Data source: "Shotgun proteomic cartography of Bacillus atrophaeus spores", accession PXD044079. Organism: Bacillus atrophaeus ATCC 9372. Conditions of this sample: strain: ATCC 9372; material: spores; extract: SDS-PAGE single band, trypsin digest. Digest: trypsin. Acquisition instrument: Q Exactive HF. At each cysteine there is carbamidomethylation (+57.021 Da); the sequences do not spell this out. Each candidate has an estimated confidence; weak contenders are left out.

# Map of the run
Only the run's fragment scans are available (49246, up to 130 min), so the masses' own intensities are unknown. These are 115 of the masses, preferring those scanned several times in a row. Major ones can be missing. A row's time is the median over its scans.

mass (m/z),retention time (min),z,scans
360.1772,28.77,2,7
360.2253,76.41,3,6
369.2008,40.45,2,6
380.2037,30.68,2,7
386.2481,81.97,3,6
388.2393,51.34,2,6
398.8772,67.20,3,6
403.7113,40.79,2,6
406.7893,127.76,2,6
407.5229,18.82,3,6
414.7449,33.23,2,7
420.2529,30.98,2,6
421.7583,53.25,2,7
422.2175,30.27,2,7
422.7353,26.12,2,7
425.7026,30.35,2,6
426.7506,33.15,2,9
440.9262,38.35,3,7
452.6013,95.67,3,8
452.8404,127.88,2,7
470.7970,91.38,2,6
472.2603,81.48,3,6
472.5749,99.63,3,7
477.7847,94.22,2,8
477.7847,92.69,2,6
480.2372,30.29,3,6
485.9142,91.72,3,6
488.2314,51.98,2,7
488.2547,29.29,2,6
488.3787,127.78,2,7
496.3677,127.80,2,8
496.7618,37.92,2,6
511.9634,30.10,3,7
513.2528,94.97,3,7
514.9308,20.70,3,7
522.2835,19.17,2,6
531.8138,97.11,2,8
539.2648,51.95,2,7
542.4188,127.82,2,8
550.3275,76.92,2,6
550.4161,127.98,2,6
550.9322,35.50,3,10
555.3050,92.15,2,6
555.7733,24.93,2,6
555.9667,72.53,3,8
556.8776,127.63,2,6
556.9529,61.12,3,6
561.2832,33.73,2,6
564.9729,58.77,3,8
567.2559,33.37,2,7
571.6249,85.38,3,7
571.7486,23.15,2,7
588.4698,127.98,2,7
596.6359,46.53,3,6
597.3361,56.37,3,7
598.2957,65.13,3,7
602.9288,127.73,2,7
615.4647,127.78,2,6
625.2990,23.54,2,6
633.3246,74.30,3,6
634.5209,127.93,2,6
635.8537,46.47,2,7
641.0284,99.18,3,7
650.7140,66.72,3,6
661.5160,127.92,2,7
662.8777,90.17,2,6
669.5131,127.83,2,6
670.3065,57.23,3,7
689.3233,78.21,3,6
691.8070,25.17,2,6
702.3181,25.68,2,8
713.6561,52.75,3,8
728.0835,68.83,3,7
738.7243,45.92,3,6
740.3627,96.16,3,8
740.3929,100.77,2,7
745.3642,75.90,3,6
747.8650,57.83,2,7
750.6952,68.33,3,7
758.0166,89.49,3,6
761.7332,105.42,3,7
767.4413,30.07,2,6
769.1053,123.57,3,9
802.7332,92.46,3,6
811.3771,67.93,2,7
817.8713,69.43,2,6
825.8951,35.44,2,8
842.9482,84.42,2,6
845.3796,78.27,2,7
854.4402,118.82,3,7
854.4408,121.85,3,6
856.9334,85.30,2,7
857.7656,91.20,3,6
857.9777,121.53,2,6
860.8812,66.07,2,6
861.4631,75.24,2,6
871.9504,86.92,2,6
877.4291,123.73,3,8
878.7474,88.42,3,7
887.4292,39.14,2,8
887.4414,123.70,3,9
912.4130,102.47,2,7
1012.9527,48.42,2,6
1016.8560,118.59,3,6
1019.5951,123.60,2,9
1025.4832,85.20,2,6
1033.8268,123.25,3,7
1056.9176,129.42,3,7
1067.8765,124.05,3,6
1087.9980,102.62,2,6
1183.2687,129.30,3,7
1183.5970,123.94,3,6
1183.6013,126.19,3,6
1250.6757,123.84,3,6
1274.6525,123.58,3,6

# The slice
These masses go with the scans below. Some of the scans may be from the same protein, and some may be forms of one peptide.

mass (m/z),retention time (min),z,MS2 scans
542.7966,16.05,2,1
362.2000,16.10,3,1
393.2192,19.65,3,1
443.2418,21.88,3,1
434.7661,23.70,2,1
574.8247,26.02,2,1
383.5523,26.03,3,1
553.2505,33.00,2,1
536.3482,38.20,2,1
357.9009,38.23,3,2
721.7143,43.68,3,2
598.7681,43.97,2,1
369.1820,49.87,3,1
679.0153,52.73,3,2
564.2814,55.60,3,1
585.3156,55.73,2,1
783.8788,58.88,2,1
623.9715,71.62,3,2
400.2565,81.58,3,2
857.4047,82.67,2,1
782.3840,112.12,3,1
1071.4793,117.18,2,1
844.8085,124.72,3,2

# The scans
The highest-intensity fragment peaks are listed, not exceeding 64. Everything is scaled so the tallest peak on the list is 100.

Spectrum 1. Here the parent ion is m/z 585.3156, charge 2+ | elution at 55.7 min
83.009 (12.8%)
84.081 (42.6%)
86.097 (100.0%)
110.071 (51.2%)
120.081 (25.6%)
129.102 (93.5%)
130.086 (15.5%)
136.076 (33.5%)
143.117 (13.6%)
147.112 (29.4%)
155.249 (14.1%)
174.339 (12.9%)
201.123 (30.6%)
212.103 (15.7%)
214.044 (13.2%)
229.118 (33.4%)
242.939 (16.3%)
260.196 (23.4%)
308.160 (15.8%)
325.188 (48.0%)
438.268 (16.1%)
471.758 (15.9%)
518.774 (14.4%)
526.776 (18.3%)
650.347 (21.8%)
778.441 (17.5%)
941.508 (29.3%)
Putative IDs:
#1 VEYKFDQLK [very high]
From: Spore germination protein (BATR1942_02960, A0ABM5LUP5)
Peak labels:
84.081 → immonium K-NH3
86.097 → immonium L/I
120.081 → immonium F
129.102 → y_1-H2O
130.086 → y_1-NH3
136.076 → immonium Y
147.112 → y_1
201.123 → a_2
229.118 → b_2
260.196 → y_2
526.776 → y_8-H2O++
650.347 → y_5
778.441 → y_6
941.508 → y_7

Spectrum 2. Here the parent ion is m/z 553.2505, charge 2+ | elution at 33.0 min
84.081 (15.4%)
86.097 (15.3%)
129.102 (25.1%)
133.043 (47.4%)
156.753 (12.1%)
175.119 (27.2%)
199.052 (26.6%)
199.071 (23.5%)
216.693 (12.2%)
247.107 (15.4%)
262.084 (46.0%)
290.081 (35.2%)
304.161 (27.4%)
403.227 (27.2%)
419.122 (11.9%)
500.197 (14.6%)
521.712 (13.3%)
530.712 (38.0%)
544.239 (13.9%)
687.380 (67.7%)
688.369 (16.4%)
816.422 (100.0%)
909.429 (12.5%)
Putative IDs:
#1 CEEGNIVER [very high]
From: DNA topoisomerase 1 (topA, A0ABM5LW71)
Peak labels:
86.097 → immonium L/I
133.043 → a_1
175.119 → y_1
262.084 → a_2
290.081 → b_2
304.161 → y_2
403.227 → y_3
419.122 → b_3
544.239 → parent-H2O++
687.380 → y_6
816.422 → y_7

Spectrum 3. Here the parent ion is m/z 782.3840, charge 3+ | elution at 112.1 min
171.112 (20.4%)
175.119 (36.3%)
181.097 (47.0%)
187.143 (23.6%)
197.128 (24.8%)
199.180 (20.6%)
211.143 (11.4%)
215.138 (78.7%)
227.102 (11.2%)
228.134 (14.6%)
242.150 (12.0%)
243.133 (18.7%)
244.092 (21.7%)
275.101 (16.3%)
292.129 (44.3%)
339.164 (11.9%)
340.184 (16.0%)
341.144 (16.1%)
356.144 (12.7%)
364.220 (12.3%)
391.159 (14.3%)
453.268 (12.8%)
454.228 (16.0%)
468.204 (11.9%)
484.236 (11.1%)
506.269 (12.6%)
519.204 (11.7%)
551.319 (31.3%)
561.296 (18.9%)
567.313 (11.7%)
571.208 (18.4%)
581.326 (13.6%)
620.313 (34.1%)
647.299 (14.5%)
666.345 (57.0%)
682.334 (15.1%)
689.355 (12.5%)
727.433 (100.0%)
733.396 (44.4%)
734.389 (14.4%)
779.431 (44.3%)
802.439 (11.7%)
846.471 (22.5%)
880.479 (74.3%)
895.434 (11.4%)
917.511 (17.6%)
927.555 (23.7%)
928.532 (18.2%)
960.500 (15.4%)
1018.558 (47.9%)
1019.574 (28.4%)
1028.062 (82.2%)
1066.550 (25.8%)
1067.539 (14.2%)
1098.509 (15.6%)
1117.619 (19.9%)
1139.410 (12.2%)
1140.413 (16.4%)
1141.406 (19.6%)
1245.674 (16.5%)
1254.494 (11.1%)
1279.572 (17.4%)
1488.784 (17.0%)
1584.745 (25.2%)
Putative IDs:
#1 EINEFKPEEYWTIDGSFLK [high]
From: DNA topoisomerase 1 (topA, A0ABM5LW71)
Peak labels:
215.138 → a_2
243.133 → b_2
292.129 → int GSF
339.164 → b_3-H2O
356.144 → int PEE
391.159 → int NEF
468.204 → b_4-H2O
484.236 → int KPEE
519.204 → int PEEY
551.319 → y_5
666.345 → y_6
779.431 → y_7
880.479 → y_8
1066.550 → y_9
1098.509 → b_9-H2O
1279.572 → b_10
1584.745 → y_13

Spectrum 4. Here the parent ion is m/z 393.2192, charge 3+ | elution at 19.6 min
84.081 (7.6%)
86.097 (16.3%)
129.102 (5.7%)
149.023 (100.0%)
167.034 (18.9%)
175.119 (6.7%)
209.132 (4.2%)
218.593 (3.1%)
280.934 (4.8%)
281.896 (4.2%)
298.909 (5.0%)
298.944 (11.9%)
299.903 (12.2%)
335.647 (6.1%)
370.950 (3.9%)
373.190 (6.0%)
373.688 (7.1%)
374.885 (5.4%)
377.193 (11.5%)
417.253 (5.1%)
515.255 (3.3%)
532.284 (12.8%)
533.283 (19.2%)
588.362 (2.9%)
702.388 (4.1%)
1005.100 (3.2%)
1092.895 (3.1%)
Putative IDs:
#1 RGYVGLDNKR [very high]
From: DNA topoisomerase 1 (topA, A0ABM5LW71)
Peak labels:
84.081 → immonium K-NH3
86.097 → immonium L/I
175.119 → y_1
209.132 → y_3++
377.193 → b_3
417.253 → y_3
515.255 → y_4-NH3
532.284 → y_4
533.283 → b_5
702.388 → y_6

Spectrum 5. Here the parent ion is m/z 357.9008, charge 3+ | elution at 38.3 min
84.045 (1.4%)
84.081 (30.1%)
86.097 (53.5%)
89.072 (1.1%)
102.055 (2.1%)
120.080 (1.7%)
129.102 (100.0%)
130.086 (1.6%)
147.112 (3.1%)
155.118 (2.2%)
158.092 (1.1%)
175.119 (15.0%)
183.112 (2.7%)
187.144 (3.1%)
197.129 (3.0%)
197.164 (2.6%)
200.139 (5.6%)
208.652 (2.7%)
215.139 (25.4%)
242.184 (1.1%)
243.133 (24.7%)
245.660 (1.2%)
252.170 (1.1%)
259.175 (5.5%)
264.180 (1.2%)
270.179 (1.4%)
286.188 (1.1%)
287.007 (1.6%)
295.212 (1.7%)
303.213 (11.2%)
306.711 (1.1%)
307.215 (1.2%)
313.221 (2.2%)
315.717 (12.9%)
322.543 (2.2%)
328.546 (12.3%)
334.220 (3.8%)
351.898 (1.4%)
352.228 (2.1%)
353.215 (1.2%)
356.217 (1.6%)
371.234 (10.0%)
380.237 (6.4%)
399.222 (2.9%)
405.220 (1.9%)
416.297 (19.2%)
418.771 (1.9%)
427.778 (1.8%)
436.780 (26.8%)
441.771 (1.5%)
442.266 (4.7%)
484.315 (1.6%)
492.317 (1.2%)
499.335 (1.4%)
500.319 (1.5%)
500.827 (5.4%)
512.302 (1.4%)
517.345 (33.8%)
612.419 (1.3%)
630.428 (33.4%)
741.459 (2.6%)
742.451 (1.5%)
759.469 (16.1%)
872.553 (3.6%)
Putative IDs:
#1 AKLEITLKR [very high]
From: Large ribosomal subunit protein uL30 (rpmD, A0ABM5M3N3)
Peak labels:
84.045 → immonium E-H2O
84.081 → immonium K-NH3
86.097 → immonium L/I
102.055 → immonium E
158.092 → y_1-NH3
175.119 → y_1
183.112 → b_2-NH3
187.144 → int IT-CO
197.129 → int IT-H2O
200.139 → b_2
208.652 → y_3++
215.139 → int IT
242.184 → int KL
243.133 → int LE
259.175 → y_4++
286.188 → y_2-NH3
295.212 → b_3-H2O
303.213 → y_2
306.711 → y_5-H2O++
313.221 → b_3
315.717 → y_5++
334.220 → y_8+++
351.898 → parent-H2O+++
352.228 → parent-NH3+++
356.217 → int LEI
371.234 → y_6-H2O++
380.237 → y_6++
416.297 → y_3
427.778 → y_7-H2O++
436.780 → y_7++
442.266 → b_4
484.315 → int KLEI
492.317 → y_8-NH3++
499.335 → y_4-H2O
500.319 → y_4-NH3
500.827 → y_8++
517.345 → y_4
612.419 → y_5-H2O
630.428 → y_5
741.459 → y_6-H2O
759.469 → y_6
872.553 → y_7

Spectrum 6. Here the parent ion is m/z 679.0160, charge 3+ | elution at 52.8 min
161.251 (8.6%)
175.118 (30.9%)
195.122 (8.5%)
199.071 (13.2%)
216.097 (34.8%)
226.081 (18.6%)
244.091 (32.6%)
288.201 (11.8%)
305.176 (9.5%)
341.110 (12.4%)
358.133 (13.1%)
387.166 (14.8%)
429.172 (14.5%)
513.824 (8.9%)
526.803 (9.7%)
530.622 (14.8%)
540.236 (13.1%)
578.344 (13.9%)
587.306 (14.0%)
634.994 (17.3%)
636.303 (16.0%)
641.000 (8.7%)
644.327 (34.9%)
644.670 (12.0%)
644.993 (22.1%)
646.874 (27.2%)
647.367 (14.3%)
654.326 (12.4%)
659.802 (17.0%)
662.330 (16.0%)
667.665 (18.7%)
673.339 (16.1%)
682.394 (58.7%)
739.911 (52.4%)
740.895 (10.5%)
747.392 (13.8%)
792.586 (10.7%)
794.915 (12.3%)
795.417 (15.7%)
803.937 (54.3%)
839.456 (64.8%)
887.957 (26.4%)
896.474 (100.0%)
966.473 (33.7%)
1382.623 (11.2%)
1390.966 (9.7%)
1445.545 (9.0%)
Putative IDs:
#1 NENAQDAHEAIRPTSILR [very high]
From: DNA topoisomerase 1 (topA, A0ABM5LW71)
Peak labels:
175.118 → y_1
216.097 → a_2
226.081 → b_2-H2O
244.091 → b_2
288.201 → y_2
341.110 → b_3-NH3
358.133 → b_3
429.172 → b_4
513.824 → y_9++
578.344 → y_10++
641.000 → y_17+++
646.874 → y_11++
673.339 → parent-NH3+++
682.394 → y_12++
739.911 → y_13++
795.417 → y_14-NH3++
803.937 → y_14++
839.456 → y_15++
887.957 → y_16-NH3++
896.474 → y_16++

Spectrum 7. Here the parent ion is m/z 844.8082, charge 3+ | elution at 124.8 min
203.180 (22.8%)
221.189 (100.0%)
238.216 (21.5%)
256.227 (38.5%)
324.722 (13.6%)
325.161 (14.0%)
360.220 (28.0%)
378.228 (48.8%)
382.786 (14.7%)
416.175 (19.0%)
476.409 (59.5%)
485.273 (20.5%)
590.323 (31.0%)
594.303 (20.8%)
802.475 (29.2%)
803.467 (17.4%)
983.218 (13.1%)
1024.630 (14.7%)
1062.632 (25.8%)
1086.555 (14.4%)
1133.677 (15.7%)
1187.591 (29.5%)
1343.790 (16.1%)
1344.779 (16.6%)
Putative IDs: unidentified

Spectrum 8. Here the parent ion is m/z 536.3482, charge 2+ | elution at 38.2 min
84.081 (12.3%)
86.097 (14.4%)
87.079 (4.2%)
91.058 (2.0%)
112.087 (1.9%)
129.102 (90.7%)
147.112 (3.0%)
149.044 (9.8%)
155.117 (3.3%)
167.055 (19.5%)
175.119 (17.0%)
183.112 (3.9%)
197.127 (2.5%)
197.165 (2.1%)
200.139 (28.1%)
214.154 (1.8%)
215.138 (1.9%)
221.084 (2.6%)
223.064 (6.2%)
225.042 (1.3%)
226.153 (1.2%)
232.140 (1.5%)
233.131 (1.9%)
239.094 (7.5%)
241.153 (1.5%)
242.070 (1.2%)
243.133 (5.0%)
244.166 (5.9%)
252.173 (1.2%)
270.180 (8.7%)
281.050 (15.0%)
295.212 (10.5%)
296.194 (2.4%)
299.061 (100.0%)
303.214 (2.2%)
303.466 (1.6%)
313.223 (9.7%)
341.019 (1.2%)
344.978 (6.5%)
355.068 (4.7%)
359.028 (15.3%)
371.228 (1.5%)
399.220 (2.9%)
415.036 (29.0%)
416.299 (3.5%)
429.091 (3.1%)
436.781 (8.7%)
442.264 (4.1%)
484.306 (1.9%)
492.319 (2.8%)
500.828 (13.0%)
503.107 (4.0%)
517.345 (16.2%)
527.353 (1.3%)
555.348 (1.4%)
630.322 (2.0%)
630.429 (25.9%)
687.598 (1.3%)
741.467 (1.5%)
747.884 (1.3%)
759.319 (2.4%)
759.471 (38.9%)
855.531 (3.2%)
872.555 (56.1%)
The same neutral mass as scan 5, in a different charge state and at about the same time. The peaks in common include that scan's y_2, y_3, y_4, y_5, y_6, y_7, y_7++ and y_8++.
Putative IDs:
#1 AKLEITLKR [very high]
From: Large ribosomal subunit protein uL30 (rpmD, A0ABM5M3N3)
Peak labels:
84.081 → immonium K-NH3
86.097 → immonium L/I
112.087 → immonium R-NH3
175.119 → y_1
183.112 → b_2-NH3
197.127 → int IT-H2O
200.139 → b_2
215.138 → int IT
243.133 → int LE
295.212 → b_3-H2O
296.194 → b_3-NH3
303.214 → y_2
313.223 → b_3
371.228 → int KLE
416.299 → y_3
436.781 → y_7++
442.264 → b_4
492.319 → y_8-NH3++
500.828 → y_8++
517.345 → y_4
527.353 → a_5
555.348 → b_5
630.429 → y_5
741.467 → y_6-H2O
759.471 → y_6
855.531 → y_7-NH3
872.555 → y_7

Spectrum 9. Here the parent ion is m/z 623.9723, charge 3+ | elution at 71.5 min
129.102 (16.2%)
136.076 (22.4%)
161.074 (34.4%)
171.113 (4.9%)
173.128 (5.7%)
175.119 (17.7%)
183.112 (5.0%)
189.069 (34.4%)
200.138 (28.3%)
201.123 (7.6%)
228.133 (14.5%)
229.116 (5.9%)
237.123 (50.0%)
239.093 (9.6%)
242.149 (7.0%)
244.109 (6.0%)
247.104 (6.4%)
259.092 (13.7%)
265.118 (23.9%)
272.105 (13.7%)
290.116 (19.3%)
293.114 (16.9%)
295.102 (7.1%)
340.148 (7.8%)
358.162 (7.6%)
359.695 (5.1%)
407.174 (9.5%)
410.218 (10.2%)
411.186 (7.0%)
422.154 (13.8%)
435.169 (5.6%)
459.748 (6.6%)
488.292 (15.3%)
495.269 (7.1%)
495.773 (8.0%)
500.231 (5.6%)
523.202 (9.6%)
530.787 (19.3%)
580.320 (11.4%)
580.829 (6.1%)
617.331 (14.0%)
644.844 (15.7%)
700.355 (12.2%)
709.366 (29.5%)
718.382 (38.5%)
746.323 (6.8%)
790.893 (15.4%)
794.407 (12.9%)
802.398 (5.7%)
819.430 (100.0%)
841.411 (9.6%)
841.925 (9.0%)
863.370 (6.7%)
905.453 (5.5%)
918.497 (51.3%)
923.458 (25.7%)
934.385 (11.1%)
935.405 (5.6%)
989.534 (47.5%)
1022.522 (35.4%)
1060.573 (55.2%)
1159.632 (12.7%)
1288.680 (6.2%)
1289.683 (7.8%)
Putative IDs:
#1 GMTYEEVAAVTTENAKR [very high]
From: Metal-dependent DNase (BATR1942_18805, A0ABM5M3G0)
Peak labels:
136.076 → immonium Y
161.074 → a_2
171.113 → int VA
173.128 → int VT-CO
175.119 → y_1
183.112 → int VT-H2O
189.069 → b_2
200.138 → int AK
201.123 → int VT
229.116 → int EV
237.123 → int TY-CO
242.149 → int VAA
259.092 → int EE
265.118 → int TY
272.105 → b_3-H2O
290.116 → b_3
293.114 → int YE
340.148 → int EEV-H2O
358.162 → int EEV
359.695 → y_6++
410.218 → y_7++
422.154 → int YEE
435.169 → b_4-H2O
459.748 → y_8++
488.292 → y_4
495.269 → y_9++
495.773 → y_9++ isotope
523.202 → int TYEE
530.787 → y_10++
580.320 → y_11++
617.331 → y_5
644.844 → y_12++
700.355 → y_13-H2O++
709.366 → y_13++
718.382 → y_6
790.893 → y_14++
802.398 → y_7-NH3
819.430 → y_7
841.411 → y_15++
863.370 → b_8-H2O
918.497 → y_8
934.385 → b_9-H2O
989.534 → y_9
1060.573 → y_10
1159.632 → y_11
1288.680 → y_12
1289.683 → y_12 isotope

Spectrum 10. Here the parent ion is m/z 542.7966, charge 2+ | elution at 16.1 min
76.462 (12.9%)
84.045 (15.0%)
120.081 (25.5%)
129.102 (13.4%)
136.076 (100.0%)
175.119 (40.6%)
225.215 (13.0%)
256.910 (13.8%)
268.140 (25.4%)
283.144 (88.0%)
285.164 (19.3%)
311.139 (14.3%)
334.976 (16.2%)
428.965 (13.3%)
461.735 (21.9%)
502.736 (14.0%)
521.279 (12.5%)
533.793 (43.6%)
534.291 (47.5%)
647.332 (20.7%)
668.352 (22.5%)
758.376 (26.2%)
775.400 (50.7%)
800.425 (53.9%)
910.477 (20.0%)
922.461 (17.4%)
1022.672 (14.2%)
Putative IDs:
#1 QRPATNIER [high]
From: Spore germination protein (BATR1942_02960, A0ABM5LUP5)
Peak labels:
84.045 → immonium E-H2O
175.119 → y_1
268.140 → b_2-NH3
285.164 → b_2
533.793 → parent-H2O++
534.291 → parent-NH3++
668.352 → b_6
800.425 → y_7
910.477 → b_8

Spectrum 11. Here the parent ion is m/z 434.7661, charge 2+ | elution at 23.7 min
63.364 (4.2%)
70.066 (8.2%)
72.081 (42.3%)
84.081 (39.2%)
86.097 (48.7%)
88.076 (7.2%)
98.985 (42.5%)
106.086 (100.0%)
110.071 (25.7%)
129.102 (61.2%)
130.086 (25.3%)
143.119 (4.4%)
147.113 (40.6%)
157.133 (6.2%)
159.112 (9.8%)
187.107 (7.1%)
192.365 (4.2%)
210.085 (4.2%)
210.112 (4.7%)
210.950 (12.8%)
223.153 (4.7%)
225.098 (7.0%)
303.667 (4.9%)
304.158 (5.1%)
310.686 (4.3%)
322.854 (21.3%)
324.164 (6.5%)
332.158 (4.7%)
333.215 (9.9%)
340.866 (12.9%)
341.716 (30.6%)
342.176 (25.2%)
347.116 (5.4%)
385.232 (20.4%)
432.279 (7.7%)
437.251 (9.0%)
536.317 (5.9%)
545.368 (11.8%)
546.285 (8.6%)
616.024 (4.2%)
Putative IDs:
#1 VSHLVSVK [very high]
From: Large ribosomal subunit protein uL30 (rpmD, A0ABM5M3N3)
Peak labels:
72.081 → immonium V
84.081 → immonium K-NH3
86.097 → immonium L/I
110.071 → immonium H
129.102 → y_1-H2O
130.086 → y_1-NH3
147.113 → y_1
159.112 → a_2
187.107 → b_2
225.098 → int SH
324.164 → b_3
333.215 → y_3
341.716 → y_6++
385.232 → y_7++
432.279 → y_4
437.251 → b_4
536.317 → b_5
545.368 → y_5

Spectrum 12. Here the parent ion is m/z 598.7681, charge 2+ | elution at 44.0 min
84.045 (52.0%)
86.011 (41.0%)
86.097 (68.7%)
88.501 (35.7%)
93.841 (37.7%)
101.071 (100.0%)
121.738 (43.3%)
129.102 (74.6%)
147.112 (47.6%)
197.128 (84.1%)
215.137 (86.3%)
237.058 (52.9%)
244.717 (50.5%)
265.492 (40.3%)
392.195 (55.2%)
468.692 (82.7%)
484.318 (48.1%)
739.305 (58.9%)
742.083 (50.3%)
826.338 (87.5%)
Putative IDs:
#1 EIQSSMENMK [high]
From: Spore germination protein (BATR1942_02960, A0ABM5LUP5)
Peak labels:
84.045 → immonium E-H2O
86.097 → immonium L/I
101.071 → immonium Q
129.102 → y_1-H2O
147.112 → y_1
215.137 → a_2
392.195 → y_3
468.692 → y_8-H2O++
739.305 → y_6
826.338 → y_7

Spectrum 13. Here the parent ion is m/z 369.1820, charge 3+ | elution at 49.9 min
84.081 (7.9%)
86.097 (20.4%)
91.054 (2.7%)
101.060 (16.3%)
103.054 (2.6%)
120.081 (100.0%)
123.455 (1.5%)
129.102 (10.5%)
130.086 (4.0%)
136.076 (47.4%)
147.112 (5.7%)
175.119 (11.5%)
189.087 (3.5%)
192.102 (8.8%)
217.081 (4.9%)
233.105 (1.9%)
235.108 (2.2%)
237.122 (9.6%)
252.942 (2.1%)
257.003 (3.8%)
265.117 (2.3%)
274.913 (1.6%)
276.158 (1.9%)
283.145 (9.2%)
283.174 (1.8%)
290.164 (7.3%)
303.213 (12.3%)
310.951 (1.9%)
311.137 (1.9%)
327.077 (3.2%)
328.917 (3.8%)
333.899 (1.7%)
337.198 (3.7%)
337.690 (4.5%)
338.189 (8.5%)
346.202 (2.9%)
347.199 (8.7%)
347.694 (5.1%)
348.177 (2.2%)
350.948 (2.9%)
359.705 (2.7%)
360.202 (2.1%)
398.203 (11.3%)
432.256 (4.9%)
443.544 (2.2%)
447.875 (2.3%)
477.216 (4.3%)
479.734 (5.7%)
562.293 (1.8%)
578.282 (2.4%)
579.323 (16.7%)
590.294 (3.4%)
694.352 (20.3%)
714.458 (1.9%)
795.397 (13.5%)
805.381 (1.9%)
Putative IDs:
#1 FYTDFEKR [very high]
From: DNA topoisomerase 1 (topA, A0ABM5LW71)
Peak labels:
84.081 → immonium K-NH3
120.081 → immonium F
136.076 → immonium Y
175.119 → y_1
189.087 → int TD-CO
217.081 → int TD
237.122 → int YT-CO
265.117 → int YT
283.145 → a_2
290.164 → y_4++
303.213 → y_2
311.137 → b_2
398.203 → y_6++
432.256 → y_3
479.734 → y_7++
562.293 → y_4-NH3
579.323 → y_4
694.352 → y_5
795.397 → y_6

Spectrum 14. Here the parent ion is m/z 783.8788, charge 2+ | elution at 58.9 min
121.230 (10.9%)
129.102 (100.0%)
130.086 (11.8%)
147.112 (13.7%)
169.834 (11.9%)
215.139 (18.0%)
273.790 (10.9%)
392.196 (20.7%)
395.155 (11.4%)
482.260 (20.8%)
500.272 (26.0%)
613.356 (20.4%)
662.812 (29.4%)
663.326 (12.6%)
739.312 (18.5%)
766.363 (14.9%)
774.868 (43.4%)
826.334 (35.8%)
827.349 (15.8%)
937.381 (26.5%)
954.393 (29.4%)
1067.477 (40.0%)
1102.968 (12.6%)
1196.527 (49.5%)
Relative to scan 12, the neutral mass is about 370.22 Da heavier. Shared peaks include that scan's y_1, y_3, y_6 and y_7.
Putative IDs:
#1 ELKEIQSSMENMK [very high]
From: Spore germination protein (BATR1942_02960, A0ABM5LUP5)
Peak labels:
129.102 → y_1-H2O
130.086 → y_1-NH3
147.112 → y_1
215.139 → a_2
392.196 → y_3
482.260 → b_4-H2O
500.272 → b_4
613.356 → b_5
662.812 → y_11++
739.312 → y_6
774.868 → parent-H2O++
826.334 → y_7
937.381 → y_8-NH3
954.393 → y_8
1067.477 → y_9
1196.527 → y_10

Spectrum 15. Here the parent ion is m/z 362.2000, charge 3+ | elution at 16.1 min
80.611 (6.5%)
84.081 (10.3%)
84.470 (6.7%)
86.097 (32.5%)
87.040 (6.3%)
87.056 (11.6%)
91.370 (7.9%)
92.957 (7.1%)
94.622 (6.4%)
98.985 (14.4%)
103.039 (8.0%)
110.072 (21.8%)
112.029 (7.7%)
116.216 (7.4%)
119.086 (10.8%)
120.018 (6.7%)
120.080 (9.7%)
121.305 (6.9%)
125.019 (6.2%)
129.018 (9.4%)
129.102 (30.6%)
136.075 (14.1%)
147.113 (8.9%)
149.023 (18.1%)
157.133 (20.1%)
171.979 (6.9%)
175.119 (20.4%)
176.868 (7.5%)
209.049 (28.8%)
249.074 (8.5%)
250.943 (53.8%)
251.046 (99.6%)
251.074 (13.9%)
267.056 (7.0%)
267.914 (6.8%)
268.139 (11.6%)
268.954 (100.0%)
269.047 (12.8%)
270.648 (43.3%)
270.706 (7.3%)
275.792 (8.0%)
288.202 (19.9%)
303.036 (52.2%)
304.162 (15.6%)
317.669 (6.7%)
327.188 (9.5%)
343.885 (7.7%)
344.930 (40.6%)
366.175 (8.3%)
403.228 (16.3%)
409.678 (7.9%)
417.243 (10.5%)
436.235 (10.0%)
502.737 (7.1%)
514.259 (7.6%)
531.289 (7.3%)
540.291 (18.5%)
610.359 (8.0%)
Putative IDs:
#1 QRPATNIER [high]
From: Spore germination protein (BATR1942_02960, A0ABM5LUP5)
Peak labels:
86.097 → immonium L/I
87.056 → immonium N
175.119 → y_1
268.139 → b_2-NH3
304.162 → y_2
417.243 → y_3
436.235 → b_4-NH3
514.259 → y_4-NH3
531.289 → y_4

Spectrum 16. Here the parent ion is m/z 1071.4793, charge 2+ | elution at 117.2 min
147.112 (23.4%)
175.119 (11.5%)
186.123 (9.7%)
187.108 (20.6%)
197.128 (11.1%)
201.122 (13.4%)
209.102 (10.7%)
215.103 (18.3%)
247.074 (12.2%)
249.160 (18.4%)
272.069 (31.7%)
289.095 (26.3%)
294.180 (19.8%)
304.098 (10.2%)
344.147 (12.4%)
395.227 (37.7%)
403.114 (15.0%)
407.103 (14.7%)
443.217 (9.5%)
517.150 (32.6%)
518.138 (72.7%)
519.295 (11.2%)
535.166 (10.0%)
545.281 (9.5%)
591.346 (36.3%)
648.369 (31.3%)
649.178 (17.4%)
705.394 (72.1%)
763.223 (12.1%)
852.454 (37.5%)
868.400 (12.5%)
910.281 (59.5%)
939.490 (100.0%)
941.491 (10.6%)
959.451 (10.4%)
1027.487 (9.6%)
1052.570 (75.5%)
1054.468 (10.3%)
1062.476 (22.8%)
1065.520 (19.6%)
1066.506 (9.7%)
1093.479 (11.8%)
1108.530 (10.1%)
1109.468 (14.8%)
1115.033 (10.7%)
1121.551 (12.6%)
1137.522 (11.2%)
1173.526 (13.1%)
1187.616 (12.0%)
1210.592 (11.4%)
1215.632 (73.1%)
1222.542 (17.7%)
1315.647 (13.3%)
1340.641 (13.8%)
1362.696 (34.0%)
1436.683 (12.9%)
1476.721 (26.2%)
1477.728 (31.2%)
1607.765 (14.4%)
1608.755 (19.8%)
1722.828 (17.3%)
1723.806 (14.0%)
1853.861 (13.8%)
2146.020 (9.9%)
Putative IDs:
#1 QCMDMNFYLSFGGPVTFK [very high]
From: Metal-dependent DNase (BATR1942_18805, A0ABM5M3G0)
Peak labels:
147.112 → y_1
197.128 → int PV
201.122 → int LS
247.074 → int MD
272.069 → b_2-NH3
289.095 → b_2
294.180 → y_2
395.227 → y_3
403.114 → b_3-NH3
407.103 → int CMD
517.150 → b_4-H2O
518.138 → b_4-NH3
535.166 → b_4
591.346 → y_5
648.369 → y_6
649.178 → b_5-NH3
705.394 → y_7
763.223 → b_6-NH3
852.454 → y_8
910.281 → b_7-NH3
939.490 → y_9
1052.570 → y_10
1062.476 → parent-H2O++
1215.632 → y_11
1362.696 → y_12
1607.765 → y_14
1608.755 → y_14 isotope
1722.828 → y_15
1853.861 → y_16

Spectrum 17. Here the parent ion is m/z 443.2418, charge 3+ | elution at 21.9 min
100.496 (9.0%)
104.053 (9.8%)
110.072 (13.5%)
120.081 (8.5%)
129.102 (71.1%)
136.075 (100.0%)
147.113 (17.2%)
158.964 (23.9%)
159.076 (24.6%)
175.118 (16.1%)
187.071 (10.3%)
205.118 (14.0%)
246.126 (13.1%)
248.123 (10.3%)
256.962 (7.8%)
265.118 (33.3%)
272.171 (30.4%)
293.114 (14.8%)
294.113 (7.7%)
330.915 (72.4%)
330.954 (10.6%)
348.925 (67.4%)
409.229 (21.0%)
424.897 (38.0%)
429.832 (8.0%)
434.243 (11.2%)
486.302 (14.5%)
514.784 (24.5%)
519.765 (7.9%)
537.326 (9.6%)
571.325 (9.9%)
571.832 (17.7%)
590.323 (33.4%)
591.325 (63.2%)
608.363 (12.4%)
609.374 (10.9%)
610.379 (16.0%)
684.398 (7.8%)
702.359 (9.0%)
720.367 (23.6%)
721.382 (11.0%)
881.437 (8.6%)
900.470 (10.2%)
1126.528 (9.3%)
Putative IDs:
#1 DAIKESFKHPR [very high]
From: DNA topoisomerase 1 (topA, A0ABM5LW71)
Peak labels:
110.072 → immonium H
120.081 → immonium F
159.076 → a_2
175.118 → y_1
187.071 → b_2
205.118 → y_3++
272.171 → y_2
409.229 → y_3
514.784 → y_8++
519.765 → b_9-H2O++
537.326 → y_4
571.325 → y_9++
684.398 → y_5
900.470 → y_7

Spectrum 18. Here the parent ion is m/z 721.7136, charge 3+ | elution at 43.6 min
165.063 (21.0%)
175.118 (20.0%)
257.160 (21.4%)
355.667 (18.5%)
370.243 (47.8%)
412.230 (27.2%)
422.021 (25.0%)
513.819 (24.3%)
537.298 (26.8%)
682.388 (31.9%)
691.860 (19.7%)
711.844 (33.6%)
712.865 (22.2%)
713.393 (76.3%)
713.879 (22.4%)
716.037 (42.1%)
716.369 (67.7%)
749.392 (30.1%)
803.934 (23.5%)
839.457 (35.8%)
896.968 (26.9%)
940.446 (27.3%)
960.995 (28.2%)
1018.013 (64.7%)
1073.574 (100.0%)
Compared with scan 6, this peptide measures about 128.09 Da heavier. Shared peaks include scan 6's y_1, y_9++, y_12++, y_14++ and y_15++.
Putative IDs:
#1 KNENAQDAHEAIRPTSILR [high]
From: DNA topoisomerase 1 (topA, A0ABM5LW71)
Peak labels:
175.118 → y_1
513.819 → y_9++
682.388 → y_12++
716.037 → parent-NH3+++
716.369 → parent-NH3+++ isotope
803.934 → y_14++
839.457 → y_15++
960.995 → y_17++
1018.013 → y_18++

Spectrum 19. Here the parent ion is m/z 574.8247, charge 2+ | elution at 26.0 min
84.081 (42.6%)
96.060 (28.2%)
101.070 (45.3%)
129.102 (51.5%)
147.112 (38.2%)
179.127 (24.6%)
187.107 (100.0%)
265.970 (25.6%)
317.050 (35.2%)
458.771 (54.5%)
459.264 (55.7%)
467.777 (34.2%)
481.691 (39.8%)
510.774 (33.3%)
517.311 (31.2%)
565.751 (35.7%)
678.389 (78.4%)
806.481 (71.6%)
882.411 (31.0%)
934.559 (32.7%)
Putative IDs:
#1 DVQKEVFRK [very high]
From: Metal-dependent DNase (BATR1942_18805, A0ABM5M3G0)
Peak labels:
84.081 → immonium K-NH3
101.070 → immonium Q
129.102 → y_1-H2O
147.112 → y_1
187.107 → a_2
458.771 → y_7-H2O++
459.264 → y_7-NH3++
467.777 → y_7++
517.311 → y_8++
678.389 → y_5
806.481 → y_6
934.559 → y_7

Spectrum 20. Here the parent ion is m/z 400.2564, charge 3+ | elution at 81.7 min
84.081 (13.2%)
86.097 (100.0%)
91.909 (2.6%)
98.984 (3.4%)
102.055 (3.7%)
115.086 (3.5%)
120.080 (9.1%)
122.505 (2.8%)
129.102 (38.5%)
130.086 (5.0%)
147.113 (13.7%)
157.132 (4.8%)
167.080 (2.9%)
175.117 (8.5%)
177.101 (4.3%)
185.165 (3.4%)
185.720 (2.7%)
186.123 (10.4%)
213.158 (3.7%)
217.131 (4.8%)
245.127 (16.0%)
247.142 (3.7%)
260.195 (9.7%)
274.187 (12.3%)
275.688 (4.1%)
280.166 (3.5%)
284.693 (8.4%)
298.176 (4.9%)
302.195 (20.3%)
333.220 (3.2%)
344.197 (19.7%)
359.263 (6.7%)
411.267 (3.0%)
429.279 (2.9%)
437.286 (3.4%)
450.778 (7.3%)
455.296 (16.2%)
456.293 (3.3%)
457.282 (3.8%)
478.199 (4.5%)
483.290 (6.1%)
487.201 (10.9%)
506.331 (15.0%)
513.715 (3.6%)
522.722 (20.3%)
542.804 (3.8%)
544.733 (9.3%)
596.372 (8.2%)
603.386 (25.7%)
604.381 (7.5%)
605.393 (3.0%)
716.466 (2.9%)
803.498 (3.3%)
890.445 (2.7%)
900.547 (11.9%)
Putative IDs:
#1 IGKPSLPFVIK [very high]
From: Sporulation killing factor biosynthesis and export (BATR1942_19585, A0ABM5M3Y6)
Peak labels:
84.081 → immonium K-NH3
86.097 → immonium L/I
120.080 → immonium F
129.102 → y_1-H2O
130.086 → y_1-NH3
147.113 → y_1
185.165 → int VI-CO
186.123 → int GK
213.158 → int VI
217.131 → int PF-CO
245.127 → int PF
247.142 → int FV
260.195 → y_2
280.166 → int PSL-H2O
298.176 → int PSL
302.195 → y_5++
344.197 → int PFV
359.263 → y_3
450.778 → y_8++
455.296 → a_5
457.282 → int LPFV
483.290 → b_5
506.331 → y_4
596.372 → b_6
603.386 → y_5
716.466 → y_6
803.498 → y_7
900.547 → y_8

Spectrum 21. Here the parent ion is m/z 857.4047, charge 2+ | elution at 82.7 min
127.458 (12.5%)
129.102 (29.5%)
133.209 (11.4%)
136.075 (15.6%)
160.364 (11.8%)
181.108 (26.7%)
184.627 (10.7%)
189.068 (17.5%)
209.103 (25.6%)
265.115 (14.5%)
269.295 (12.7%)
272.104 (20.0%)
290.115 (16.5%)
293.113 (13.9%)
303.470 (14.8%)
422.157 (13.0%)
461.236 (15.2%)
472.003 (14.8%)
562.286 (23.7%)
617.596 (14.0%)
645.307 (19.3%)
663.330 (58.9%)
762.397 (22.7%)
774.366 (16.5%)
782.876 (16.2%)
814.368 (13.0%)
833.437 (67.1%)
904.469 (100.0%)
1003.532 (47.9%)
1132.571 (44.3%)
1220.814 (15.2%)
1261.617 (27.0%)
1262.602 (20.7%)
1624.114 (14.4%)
Relative to scan 9, this peptide measures about 156.10 Da lighter. The peaks in common include that scan's b_2 and b_3. Moved by the same mass: scan 9's y_5 to 461.236 (y_4 here), y_6 to 562.286 (y_5 here), y_7 to 663.330 (y_6 here), y_8 to 762.397 (y_7 here), y_9 to 833.437 (y_8 here).
Putative IDs:
#1 GMTYEEVAAVTTENAK [very high]
From: Metal-dependent DNase (BATR1942_18805, A0ABM5M3G0)
Peak labels:
129.102 → y_1-H2O
136.075 → immonium Y
189.068 → b_2
265.115 → int TY
272.104 → b_3-H2O
290.115 → b_3
293.113 → int YE
422.157 → int YEE
461.236 → y_4
562.286 → y_5
663.330 → y_6
762.397 → y_7
833.437 → y_8
904.469 → y_9
1003.532 → y_10
1132.571 → y_11
1261.617 → y_12

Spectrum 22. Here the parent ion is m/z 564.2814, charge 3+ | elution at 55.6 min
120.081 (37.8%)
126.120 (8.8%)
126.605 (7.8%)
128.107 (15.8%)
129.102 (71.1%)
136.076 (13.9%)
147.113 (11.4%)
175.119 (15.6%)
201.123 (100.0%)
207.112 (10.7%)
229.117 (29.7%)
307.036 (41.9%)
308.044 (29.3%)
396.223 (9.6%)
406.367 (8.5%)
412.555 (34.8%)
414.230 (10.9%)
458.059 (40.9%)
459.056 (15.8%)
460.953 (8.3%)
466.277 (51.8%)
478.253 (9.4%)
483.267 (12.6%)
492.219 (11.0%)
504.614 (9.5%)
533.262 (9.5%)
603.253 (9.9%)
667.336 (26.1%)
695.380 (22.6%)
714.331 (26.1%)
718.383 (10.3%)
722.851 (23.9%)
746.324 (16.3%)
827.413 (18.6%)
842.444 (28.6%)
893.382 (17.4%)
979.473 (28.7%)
Putative IDs:
#1 DIEPEQHFTQPPPR [moderate]
From: DNA topoisomerase 1 (topA, A0ABM5LW71), if the peptide is right
Peak labels:
120.081 → immonium F
175.119 → y_1
201.123 → a_2
229.117 → b_2
466.277 → y_4
492.219 → int PEQH
667.336 → y_11++
695.380 → y_6
722.851 → y_12-H2O++
842.444 → y_7

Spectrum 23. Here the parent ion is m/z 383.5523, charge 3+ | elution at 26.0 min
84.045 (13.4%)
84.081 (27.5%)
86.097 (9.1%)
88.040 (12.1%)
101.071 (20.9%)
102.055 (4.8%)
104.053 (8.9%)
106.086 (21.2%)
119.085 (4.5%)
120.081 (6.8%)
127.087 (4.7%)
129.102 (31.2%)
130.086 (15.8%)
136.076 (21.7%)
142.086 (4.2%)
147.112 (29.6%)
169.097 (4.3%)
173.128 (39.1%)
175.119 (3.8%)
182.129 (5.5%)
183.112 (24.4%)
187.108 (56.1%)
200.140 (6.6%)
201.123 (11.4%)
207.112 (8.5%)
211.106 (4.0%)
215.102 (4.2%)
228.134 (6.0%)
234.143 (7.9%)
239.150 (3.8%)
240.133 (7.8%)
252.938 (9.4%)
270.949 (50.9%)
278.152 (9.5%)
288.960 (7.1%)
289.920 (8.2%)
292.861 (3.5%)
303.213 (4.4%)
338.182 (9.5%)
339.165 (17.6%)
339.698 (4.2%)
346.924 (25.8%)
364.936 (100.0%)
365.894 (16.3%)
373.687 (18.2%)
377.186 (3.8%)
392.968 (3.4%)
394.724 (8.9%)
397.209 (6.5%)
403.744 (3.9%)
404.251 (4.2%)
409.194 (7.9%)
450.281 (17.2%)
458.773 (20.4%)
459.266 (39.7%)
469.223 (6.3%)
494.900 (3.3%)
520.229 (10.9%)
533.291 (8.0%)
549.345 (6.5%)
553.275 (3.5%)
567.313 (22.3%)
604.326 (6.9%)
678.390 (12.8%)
Putative IDs:
#1 DVQKEVFRK [very high]
From: Metal-dependent DNase (BATR1942_18805, A0ABM5M3G0)
Peak labels:
84.045 → immonium E-H2O
84.081 → immonium K-NH3
88.040 → a_1
101.071 → immonium Q
102.055 → immonium E
120.081 → immonium F
129.102 → y_1-H2O
130.086 → y_1-NH3
147.112 → y_1
187.108 → a_2
215.102 → b_2
303.213 → y_2
339.698 → y_5++
403.744 → y_6++
450.281 → y_3
458.773 → y_7-H2O++
459.266 → y_7-NH3++
549.345 → y_4
678.390 → y_5

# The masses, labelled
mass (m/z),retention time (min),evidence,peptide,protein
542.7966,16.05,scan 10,QRPATNIER,Spore germination protein (A0ABM5LUP5)
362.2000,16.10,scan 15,QRPATNIER,Spore germination protein (A0ABM5LUP5)
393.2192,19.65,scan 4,RGYVGLDNKR,topA
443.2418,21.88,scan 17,DAIKESFKHPR,topA
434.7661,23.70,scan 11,VSHLVSVK,rpmD
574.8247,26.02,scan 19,DVQKEVFRK,Metal-dependent DNase (A0ABM5M3G0)
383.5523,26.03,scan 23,DVQKEVFRK,Metal-dependent DNase (A0ABM5M3G0)
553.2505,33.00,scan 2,CEEGNIVER,topA
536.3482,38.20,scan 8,AKLEITLKR,rpmD
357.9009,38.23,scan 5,AKLEITLKR,rpmD
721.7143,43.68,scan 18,KNENAQDAHEAIRPTSILR,topA
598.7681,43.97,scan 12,EIQSSMENMK,Spore germination protein (A0ABM5LUP5)
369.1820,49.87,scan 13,FYTDFEKR,topA
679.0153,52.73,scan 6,NENAQDAHEAIRPTSILR,topA
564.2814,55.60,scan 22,DIEPEQHFTQPPPR (uncertain),"topA, if the peptide is right"
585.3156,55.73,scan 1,VEYKFDQLK,Spore germination protein (A0ABM5LUP5)
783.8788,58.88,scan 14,ELKEIQSSMENMK,Spore germination protein (A0ABM5LUP5)
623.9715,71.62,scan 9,GMTYEEVAAVTTENAKR,Metal-dependent DNase (A0ABM5M3G0)
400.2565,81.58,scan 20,IGKPSLPFVIK,Sporulation killing factor biosynthesis and export (A0ABM5M3Y6)
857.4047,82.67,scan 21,GMTYEEVAAVTTENAK,Metal-dependent DNase (A0ABM5M3G0)
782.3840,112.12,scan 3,EINEFKPEEYWTIDGSFLK,topA
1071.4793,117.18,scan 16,QCMDMNFYLSFGGPVTFK,Metal-dependent DNase (A0ABM5M3G0)
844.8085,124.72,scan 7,unknown,-

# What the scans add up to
- Scans 1, 10, 12, 14 and 15: 4 peptides of Spore germination protein (BATR1942_02960, A0ABM5LUP5). These scans cover residues 30-60 of its 205 residues.
- Scans 2, 3, 4, 6, 13, 17 and 18: 7 peptides of DNA topoisomerase 1 (topA, A0ABM5LW71). These scans cover residues 116-126, 181-199, 336-354, 490-499, 550-557 and 622-630 of its 691 residues. Scan 22 may belong here too.
- Scans 5, 8 and 11: 2 peptides of Large ribosomal subunit protein uL30 (rpmD, A0ABM5M3N3). These scans cover residues 2-10 and 50-57 of its 59 residues.
- Scans 9, 16, 19, 21 and 23: 4 peptides of Metal-dependent DNase (BATR1942_18805, A0ABM5M3G0). These scans cover residues 105-113, 164-181 and 234-250 of its 255 residues.